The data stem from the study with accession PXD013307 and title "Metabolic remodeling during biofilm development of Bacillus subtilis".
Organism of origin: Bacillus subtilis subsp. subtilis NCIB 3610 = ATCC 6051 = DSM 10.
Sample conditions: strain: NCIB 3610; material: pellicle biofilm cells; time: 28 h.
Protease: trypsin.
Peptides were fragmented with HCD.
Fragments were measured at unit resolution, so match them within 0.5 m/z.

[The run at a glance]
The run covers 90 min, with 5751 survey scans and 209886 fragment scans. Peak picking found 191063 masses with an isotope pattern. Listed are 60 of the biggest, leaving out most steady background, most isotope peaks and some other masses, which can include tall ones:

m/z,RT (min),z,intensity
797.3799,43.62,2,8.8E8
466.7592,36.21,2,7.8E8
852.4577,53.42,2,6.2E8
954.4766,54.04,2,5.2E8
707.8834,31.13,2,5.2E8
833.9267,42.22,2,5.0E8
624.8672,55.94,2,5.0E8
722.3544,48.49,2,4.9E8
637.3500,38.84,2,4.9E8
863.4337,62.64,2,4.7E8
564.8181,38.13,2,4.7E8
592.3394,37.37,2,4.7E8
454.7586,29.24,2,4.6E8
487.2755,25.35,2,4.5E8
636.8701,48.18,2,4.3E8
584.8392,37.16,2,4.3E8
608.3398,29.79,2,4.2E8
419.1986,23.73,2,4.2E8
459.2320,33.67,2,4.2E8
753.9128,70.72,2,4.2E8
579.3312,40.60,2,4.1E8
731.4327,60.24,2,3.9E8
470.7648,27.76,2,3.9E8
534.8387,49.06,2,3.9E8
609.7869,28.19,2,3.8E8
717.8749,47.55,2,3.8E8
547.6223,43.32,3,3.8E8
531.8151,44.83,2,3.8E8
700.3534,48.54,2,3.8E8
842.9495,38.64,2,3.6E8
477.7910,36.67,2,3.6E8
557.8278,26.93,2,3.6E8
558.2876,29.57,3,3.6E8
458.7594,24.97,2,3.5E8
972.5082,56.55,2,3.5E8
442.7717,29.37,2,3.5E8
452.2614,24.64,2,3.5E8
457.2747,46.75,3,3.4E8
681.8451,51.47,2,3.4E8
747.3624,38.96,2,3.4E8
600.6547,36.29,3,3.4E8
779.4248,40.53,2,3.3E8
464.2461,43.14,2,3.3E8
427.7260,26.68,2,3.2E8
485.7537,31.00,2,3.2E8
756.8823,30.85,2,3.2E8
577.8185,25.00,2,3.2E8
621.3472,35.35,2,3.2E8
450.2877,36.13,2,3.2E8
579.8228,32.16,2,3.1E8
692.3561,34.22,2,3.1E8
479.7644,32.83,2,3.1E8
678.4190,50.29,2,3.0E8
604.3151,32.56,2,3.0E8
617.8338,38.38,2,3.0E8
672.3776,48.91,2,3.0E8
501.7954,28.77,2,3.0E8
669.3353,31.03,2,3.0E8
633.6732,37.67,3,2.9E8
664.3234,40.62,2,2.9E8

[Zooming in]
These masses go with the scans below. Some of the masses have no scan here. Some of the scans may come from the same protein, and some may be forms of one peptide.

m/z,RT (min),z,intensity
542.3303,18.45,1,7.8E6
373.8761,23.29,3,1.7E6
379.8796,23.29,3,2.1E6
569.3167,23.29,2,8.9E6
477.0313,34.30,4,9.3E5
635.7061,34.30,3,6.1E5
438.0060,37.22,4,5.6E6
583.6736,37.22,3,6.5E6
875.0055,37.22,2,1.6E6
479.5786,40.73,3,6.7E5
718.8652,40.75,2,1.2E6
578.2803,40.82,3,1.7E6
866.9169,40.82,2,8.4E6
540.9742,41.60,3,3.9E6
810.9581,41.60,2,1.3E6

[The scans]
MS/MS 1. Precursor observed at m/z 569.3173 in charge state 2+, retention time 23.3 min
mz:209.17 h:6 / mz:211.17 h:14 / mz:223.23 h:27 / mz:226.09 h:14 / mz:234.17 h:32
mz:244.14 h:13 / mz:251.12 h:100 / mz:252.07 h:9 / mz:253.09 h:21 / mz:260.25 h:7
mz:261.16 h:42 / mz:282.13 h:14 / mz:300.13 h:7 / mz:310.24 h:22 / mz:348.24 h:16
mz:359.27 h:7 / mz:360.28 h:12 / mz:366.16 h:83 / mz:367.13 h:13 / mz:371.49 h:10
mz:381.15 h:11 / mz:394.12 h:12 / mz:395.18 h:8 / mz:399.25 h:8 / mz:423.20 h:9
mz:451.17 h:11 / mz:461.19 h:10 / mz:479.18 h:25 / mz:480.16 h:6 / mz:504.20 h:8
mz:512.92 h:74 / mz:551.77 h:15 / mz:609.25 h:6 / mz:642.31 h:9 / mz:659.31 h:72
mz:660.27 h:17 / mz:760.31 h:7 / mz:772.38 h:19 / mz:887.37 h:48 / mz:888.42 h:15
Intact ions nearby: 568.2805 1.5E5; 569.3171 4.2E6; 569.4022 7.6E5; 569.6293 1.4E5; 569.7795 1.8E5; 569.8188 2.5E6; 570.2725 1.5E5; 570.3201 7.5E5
Possible sequences:
1) LHDIPTTVNK 0.99
Assigned peaks:
- y2 +NK, 261.16
- y3 +V, 360.28
- y5^2+ +TT, 282.13
- y6 +P, 659.31
- y7 +I, 772.38
- y8 +D, 887.37
- y9^2+ +H, 512.92
- b2 +LH, 251.12
- b3 +D, 366.16
- b4 +I, 479.18
- y2-NH3, 244.14
- y6-NH3, 642.31
- b3-H2O, 348.24
- b7-H2O, 760.31
- a2, 223.23
- a4, 451.17
- y4 or b4-H2O, 461.19
- b3 M+1, 367.13
- b4 M+1, 480.16
- y6 M+1, 660.27
- y8 M+1, 888.42

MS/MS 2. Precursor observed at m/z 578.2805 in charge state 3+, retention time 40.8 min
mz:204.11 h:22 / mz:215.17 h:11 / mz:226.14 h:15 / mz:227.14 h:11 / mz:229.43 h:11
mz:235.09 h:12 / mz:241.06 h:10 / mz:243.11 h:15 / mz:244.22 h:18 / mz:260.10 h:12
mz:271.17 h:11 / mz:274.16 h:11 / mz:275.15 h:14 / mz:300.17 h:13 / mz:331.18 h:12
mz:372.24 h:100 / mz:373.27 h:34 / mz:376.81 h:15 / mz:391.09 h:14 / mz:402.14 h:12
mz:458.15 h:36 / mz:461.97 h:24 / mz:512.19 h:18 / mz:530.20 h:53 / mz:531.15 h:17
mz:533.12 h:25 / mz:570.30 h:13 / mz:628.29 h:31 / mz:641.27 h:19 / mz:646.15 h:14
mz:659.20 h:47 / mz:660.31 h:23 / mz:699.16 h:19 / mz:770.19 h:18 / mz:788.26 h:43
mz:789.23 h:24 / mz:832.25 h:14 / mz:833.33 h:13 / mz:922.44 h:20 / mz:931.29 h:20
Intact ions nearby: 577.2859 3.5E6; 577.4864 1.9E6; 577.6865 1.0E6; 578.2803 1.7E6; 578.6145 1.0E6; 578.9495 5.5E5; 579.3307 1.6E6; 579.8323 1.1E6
Possible sequences:
1) MMQAALEGLEEGTPAGK 0.99
Assigned peaks:
- y2 +GK, 204.11
- y3 +A, 275.15
- y4 +P, 372.24
- y6 +GT, 530.20
- y7 +E, 659.20
- y8 +E, 788.26
- b3 +MMQ, 391.09
- b4 +A, 461.97
- b5 +A, 533.12
- b6 +L, 646.15
- b8 +EG, 832.25
- y6-H2O, 512.19
- y7-H2O, 641.27
- b6-H2O, 628.29
- a2, 235.09
- y4 M+1, 373.27
- y6 M+1, 531.15
- y7 M+1, 660.31
- y8 M+1, 789.23

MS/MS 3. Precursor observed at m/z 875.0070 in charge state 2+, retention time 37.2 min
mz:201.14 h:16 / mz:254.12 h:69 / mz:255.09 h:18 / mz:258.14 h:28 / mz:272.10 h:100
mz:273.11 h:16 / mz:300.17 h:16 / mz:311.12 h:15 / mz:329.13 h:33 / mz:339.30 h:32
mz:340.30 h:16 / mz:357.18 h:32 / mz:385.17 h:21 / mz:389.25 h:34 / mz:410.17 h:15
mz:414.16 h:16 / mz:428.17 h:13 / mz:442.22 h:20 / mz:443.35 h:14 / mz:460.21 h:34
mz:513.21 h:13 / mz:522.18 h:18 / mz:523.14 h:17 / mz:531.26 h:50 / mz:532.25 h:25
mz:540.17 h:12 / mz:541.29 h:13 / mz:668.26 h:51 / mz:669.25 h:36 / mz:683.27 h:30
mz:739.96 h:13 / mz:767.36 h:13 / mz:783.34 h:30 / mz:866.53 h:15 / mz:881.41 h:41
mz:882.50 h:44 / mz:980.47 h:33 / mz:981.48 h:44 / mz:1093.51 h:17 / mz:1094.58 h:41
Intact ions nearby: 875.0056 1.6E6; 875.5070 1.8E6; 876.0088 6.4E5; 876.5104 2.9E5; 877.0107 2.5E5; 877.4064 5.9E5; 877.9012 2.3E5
Possible sequences:
1) LASLGVDLVNVHAAGGKK 0.99
Assigned peaks:
- y4, 389.25
- y5 +A, 460.21
- y6 +A, 531.26
- y7 +H, 668.26
- y8 +V, 767.36
- y9 +N, 881.41
- y10 +V, 980.47
- y11 +L, 1093.51
- y14^2+ +GVD, 683.27
- y16^2+ +SL, 783.34
- b3 +LAS, 272.10
- b4 +L, 385.17
- b5 +G, 442.22
- b6 +V, 541.29
- y2-NH3, 258.14
- b3-H2O, 254.12
- a4, 357.18
- a5, 414.16
- y6-H2O or a6, 513.21

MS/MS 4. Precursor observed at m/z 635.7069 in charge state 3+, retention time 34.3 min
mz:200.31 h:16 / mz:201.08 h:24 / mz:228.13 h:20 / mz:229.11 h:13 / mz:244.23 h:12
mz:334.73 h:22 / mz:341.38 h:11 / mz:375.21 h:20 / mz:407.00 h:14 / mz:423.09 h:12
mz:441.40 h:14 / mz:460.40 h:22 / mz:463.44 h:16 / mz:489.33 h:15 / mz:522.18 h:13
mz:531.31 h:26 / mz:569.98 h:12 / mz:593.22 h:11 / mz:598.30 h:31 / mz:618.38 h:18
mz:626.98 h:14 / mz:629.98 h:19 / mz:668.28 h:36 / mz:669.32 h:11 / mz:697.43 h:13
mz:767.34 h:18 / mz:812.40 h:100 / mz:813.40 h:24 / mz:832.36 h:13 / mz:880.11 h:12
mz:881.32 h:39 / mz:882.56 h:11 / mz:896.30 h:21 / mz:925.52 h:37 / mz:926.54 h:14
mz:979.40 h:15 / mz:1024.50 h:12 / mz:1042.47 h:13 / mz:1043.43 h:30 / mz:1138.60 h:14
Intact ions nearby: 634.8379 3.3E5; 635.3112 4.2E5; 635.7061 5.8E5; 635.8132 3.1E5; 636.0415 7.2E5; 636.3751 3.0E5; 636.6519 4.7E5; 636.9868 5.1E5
Compared with scan 3, the neutral mass is about 156.10 Da heavier. Shared peaks include scan 3's y6, y7, y8 and y9. Shifted by that mass: that scan's b5 to 598.30 (b6 here), b6 to 697.43 (b7 here).
Possible sequences:
1) RLASLGVDLVNVHAAGGKK 0.99
Assigned peaks:
- y6, 531.31
- y7 +H, 668.28
- y7^2+, 334.73
- y8 +V, 767.34
- y9 +N, 881.32
- y9^2+, 441.40
- b6, 598.30
- b7 +V, 697.43
- b8 +D, 812.40
- b8^2+, 407.00
- b9 +L, 925.52
- b9^2+, 463.44
- b10 +V, 1024.50
- b11 +N, 1138.60
- b11^2+, 569.98
- b18^2+, 880.11
- precursor-H2O^3+, 629.98
- y7 M+1, 669.32
- b8 M+1, 813.40
- b9 M+1, 926.54

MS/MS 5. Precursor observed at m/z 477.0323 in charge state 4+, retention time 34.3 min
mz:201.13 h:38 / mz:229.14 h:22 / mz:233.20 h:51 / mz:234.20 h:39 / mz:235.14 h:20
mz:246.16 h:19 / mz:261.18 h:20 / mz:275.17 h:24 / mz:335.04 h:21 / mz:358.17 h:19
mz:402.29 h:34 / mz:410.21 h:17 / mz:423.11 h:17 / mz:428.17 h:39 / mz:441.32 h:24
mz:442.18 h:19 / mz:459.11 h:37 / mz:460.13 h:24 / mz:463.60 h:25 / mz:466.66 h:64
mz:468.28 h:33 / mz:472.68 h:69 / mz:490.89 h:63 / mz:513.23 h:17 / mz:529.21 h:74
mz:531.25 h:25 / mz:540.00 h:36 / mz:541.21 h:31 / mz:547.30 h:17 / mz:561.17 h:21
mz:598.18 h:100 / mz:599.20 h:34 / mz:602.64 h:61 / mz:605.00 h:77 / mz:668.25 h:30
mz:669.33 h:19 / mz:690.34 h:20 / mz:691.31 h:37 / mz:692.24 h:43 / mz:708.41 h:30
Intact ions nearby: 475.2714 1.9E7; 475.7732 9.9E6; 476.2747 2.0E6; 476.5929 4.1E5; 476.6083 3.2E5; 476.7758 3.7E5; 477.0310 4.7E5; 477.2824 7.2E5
The same neutral mass as scan 4, at another charge and at about the same time. Recurring here: that scan's b6, b9^2+, y6, y7 and y9^2+.
Possible sequences:
1) RLASLGVDLVNVHAAGGKK 0.99
Assigned peaks:
- y2 +KK, 275.17
- y6, 531.25
- y7 +H, 668.25
- y9^2+ +NV, 441.32
- y10^2+ +V, 490.89
- y11^2+ +L, 547.30
- y12^2+ +D, 605.00
- b4, 428.17
- b6 +LG, 598.18
- b9^2+ +VDL, 463.60
- b13^3+, 459.11
- b4-H2O, 410.21
- precursor-H2O^4+, 472.68
- b6 M+1, 599.20

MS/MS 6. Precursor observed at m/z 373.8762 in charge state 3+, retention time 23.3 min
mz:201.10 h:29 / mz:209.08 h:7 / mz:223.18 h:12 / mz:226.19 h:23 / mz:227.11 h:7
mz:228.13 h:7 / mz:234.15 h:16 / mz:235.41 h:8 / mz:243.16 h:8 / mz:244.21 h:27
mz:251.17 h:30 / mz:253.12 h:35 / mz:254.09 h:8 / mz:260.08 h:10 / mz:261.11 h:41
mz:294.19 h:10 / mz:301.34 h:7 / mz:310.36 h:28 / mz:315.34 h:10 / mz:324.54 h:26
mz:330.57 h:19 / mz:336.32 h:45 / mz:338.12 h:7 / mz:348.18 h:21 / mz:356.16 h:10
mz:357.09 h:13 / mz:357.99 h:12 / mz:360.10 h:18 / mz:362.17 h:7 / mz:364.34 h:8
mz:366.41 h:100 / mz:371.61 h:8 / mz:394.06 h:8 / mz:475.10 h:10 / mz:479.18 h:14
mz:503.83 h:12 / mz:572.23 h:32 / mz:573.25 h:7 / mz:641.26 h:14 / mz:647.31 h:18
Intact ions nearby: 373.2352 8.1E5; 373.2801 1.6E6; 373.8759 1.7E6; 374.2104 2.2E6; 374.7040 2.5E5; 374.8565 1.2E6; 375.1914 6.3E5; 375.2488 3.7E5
Possible sequences:
1) LHDIPT[-18.0106]TVNK 0.50
2) LHDIPTT[-18.0106]VNK 0.35
The fragments leave the site open.
Assigned peaks (best match):
- y2 +NK, 261.11
- y3 +V, 360.10
- y6 +PT[-18.0106]T, 641.26
- y9^2+ +HDI, 503.83
- y9^3+, 336.32
- b2 +LH, 251.17
- b4 +DI, 479.18
- y2-H2O, 243.16
- b3-H2O, 348.18
- b7-H2O^2+, 371.61
- a2, 223.18
- a3, 338.12

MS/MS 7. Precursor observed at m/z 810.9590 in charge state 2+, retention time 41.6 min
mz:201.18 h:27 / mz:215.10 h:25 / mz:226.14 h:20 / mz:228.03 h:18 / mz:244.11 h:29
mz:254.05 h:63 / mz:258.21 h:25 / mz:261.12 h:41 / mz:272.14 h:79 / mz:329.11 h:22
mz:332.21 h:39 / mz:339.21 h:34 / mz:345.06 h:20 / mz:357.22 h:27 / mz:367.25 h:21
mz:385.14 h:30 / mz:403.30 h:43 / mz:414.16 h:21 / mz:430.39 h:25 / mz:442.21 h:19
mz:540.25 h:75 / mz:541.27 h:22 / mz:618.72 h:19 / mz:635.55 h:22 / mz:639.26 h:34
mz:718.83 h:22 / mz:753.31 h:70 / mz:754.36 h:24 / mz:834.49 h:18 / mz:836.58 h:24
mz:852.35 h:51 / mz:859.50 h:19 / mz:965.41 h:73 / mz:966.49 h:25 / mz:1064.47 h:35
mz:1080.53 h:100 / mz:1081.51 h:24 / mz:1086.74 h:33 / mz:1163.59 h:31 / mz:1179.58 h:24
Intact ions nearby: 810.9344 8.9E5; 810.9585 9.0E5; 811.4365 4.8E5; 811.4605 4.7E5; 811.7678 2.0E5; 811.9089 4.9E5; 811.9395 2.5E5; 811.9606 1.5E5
Against scan 3, the neutral mass is about 128.10 Da lighter. The peaks in common include that scan's b3, b4 and b5. Moved by the same mass: scan 3's y4 to 261.12 (y3 here), y5 to 332.21 (y4 here), y6 to 403.30 (y5 here), y7 to 540.25 (y6 here), y8 to 639.26 (y7 here).
Possible sequences:
1) LASLGVDLVNVHAAGGK 0.99
Assigned peaks:
- y3 +GGK, 261.12
- y4 +A, 332.21
- y5 +A, 403.30
- y6 +H, 540.25
- y7 +V, 639.26
- y8 +N, 753.31
- y9 +V, 852.35
- y10 +L, 965.41
- y11 +D, 1080.53
- y12 +V, 1179.58
- y13^2+ +G, 618.72
- y15^2+ +SL, 718.83
- b3 +LAS, 272.14
- b4 +L, 385.14
- b5 +G, 442.21
- b3-H2O, 254.05
- b4-H2O, 367.25
- a4, 357.22
- a5, 414.16
- a3 or y3-NH3, 244.11
- y8 M+1, 754.36
- y10 M+1, 966.49

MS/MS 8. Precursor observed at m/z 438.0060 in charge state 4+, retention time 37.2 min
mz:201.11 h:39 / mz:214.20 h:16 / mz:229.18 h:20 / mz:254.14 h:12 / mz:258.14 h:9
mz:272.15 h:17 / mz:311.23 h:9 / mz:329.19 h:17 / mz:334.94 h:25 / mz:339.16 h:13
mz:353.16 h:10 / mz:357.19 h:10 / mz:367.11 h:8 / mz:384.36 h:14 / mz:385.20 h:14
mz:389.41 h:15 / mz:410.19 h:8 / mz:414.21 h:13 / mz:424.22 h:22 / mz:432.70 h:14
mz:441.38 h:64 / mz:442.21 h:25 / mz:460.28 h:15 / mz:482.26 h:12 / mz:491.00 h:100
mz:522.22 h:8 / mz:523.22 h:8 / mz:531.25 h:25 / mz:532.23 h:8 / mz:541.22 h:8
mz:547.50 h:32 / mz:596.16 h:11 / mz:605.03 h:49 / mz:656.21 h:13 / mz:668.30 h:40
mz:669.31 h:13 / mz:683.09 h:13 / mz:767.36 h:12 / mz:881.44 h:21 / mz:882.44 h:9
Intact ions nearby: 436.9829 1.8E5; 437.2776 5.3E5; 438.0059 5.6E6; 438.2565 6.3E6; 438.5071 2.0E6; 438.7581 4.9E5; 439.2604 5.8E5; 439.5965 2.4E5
Same neutral mass as scan 3, at another charge and at about the same time. Shared peaks include that scan's b3, b4, y5, y6, y7, y8, y9 and y14^2+.
Possible sequences:
1) LASLGVDLVNVHAAGGKK 0.99
Assigned peaks:
- y5, 460.28
- y6 +A, 531.25
- y7 +H, 668.30
- y7^2+, 334.94
- y8 +V, 767.36
- y8^2+, 384.36
- y9 +N, 881.44
- y9^2+, 441.38
- y10^2+ +V, 491.00
- y11^2+ +L, 547.50
- y12^2+ +D, 605.03
- y14^2+ +GV, 683.09
- y16^3+ +SL, 522.22
- b3 +LAS, 272.15
- b4 +L, 385.20
- b7 +GVD, 656.21
- y2-NH3, 258.14
- b3-H2O, 254.14
- b4-H2O, 367.11
- b5-H2O, 424.22
- a4, 357.19
- a5, 414.21
- b6 or b11^2+, 541.22
- y7 M+1, 669.31
- y9 M+1, 882.44

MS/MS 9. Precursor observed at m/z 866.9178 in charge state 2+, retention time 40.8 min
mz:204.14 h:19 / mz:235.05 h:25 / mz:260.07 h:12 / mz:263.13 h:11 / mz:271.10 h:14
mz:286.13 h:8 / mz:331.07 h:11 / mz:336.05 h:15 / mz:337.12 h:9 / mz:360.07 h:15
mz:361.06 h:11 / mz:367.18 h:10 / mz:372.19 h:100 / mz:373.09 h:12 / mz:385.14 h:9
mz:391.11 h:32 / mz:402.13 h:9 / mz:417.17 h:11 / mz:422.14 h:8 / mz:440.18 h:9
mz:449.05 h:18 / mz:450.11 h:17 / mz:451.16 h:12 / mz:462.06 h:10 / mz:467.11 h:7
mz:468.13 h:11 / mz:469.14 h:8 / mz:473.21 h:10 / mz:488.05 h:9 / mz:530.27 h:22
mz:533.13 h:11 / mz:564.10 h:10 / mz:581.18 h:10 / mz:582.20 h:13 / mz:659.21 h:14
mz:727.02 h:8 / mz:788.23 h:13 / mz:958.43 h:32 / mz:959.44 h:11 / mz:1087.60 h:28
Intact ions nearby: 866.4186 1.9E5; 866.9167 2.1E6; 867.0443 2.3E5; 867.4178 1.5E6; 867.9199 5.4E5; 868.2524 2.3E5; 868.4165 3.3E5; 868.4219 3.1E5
The same neutral mass as scan 2, in a different charge state and at about the same time. Shared peaks include that scan's b3, b4, b5, y2, y4, y6, y7 and y8.
Possible sequences:
1) MMQAALEGLEEGTPAGK 0.99
Assigned peaks:
- y2 +GK, 204.14
- y4 +PA, 372.19
- y5 +T, 473.21
- y6 +G, 530.27
- y7 +E, 659.21
- y8 +E, 788.23
- y10 +GL, 958.43
- y11 +E, 1087.60
- b2 +MM, 263.13
- b3 +Q, 391.11
- b4 +A, 462.06
- b5 +A, 533.13
- y15-H2O^2+, 727.02
- a2, 235.05
- y10 M+1, 959.44

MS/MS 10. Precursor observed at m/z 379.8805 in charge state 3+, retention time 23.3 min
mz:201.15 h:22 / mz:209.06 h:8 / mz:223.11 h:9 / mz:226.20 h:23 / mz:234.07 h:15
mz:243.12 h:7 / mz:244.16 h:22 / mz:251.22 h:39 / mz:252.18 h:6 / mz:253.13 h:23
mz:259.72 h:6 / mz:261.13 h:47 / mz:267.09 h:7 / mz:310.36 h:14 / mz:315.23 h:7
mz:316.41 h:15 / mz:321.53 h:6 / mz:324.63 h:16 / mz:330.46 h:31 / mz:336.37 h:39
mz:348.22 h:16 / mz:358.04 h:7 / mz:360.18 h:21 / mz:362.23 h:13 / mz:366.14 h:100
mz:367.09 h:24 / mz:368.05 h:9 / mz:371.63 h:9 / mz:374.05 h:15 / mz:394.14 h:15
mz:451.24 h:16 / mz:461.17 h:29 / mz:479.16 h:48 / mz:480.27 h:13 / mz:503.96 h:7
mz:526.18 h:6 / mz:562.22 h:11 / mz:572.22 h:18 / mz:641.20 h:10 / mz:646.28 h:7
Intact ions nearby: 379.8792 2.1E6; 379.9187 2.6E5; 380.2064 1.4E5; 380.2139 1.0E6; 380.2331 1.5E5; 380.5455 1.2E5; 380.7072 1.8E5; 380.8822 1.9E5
Same neutral mass as scan 1, at another charge and at about the same time. The peaks in common include scan 1's b2, b3, b4, y2 and y3.
Possible sequences:
1) LHDIPTTVNK 0.99
Assigned peaks:
- y2 +NK, 261.13
- y3 +V, 360.18
- y4 +T, 461.17
- y5 +T, 562.22
- y6^2+ +P, 330.46
- b2 +LH, 251.22
- b3 +D, 366.14
- b4 +I, 479.16
- y2-H2O, 243.12
- y2-NH3, 244.16
- y9-H2O^2+, 503.96
- b3-H2O, 348.22
- a2, 223.11
- a4, 451.24
- precursor-H2O^3+, 374.05
- b3 M+1, 367.09
- b4 M+1, 480.27

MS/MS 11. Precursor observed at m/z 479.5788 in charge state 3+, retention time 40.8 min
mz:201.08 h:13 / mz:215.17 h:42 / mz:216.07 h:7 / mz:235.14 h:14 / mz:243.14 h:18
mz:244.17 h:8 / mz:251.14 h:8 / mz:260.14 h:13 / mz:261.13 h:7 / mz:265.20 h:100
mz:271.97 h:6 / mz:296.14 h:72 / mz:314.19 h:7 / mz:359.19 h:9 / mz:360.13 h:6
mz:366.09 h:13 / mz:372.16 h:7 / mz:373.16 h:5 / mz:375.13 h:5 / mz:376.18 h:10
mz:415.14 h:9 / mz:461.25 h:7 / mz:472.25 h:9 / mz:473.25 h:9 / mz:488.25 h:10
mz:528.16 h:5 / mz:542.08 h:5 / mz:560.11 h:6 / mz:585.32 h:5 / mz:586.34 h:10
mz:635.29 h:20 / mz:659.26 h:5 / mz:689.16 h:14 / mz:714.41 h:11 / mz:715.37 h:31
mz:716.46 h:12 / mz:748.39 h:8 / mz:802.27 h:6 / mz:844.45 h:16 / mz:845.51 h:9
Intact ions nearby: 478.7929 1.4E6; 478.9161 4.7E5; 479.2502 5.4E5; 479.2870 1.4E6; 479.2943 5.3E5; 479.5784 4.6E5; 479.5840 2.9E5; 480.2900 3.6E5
Possible sequences:
1) ERNC[+57.0215]ELFLDLK 0.99
Assigned peaks:
- y2 +LK, 260.14
- y3 +D, 375.13
- y4 +L, 488.25
- y5 +F, 635.29
- y6 +L, 748.39
- b3^2+ +ERN, 201.08
- b4 +C[+57.0215], 560.11
- b5 +E, 689.16
- b6 +L, 802.27
- y2-NH3, 243.14
- b4-H2O, 542.08
- a3, 372.16

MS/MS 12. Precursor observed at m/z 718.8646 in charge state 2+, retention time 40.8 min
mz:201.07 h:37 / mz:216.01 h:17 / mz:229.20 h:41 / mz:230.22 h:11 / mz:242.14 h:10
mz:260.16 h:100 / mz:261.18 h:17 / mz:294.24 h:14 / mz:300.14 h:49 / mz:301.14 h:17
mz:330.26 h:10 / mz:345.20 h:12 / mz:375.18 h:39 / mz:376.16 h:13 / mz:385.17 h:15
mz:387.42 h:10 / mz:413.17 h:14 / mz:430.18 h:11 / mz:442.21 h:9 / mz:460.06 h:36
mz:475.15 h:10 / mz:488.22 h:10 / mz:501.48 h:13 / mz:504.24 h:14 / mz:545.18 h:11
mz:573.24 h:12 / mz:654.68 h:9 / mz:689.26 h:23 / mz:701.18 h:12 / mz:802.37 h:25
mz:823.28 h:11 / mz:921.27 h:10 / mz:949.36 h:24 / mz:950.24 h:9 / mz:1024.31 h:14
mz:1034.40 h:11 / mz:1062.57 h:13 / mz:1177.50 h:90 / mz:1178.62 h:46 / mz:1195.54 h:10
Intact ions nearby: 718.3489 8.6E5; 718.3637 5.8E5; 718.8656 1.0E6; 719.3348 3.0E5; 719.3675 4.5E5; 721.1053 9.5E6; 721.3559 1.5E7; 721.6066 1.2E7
Same neutral mass as scan 11, at another charge and at about the same time. The peaks in common include that scan's b5, b6, y2, y3 and y4.
Possible sequences:
1) ERNC[+57.0215]ELFLDLK 0.99
Assigned peaks:
- y2 +LK, 260.16
- y3 +D, 375.18
- y4 +L, 488.22
- b5, 689.26
- b5^2+, 345.20
- b6 +L, 802.37
- b7 +F, 949.36
- b7^2+, 475.15
- b8 +L, 1062.57
- b9 +D, 1177.50
- y2-H2O, 242.14
- y7-H2O^2+, 430.18
- y3 M+1, 376.16
- b7 M+1, 950.24
- b9 M+1, 1178.62

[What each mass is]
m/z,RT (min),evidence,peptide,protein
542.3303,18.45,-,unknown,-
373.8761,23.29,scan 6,LHDIPT[-18.0106]TVNK (site uncertain),pyrF
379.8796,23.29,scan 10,LHDIPTTVNK,pyrF
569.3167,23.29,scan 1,LHDIPTTVNK,pyrF
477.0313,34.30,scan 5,RLASLGVDLVNVHAAGGKK,pyrF
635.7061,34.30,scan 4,RLASLGVDLVNVHAAGGKK,pyrF
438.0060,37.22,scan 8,LASLGVDLVNVHAAGGKK,pyrF
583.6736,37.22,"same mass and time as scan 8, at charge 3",LASLGVDLVNVHAAGGKK,pyrF
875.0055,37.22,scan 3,LASLGVDLVNVHAAGGKK,pyrF
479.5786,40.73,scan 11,ERNC[+57.0215]ELFLDLK,pyrF
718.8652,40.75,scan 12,ERNC[+57.0215]ELFLDLK,pyrF
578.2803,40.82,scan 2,MMQAALEGLEEGTPAGK,pyrF
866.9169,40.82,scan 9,MMQAALEGLEEGTPAGK,pyrF
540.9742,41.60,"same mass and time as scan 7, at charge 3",LASLGVDLVNVHAAGGK,pyrF
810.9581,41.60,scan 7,LASLGVDLVNVHAAGGK,pyrF

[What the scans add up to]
- Scans 1, 2, 3, 4, 5, 6, 7, 8, 9, 10, 11 and 12: 6 peptides of Orotidine 5'-phosphate decarboxylase (pyrF, P25971). These scans cover residues 52-72 and 76-111 of its 239 residues.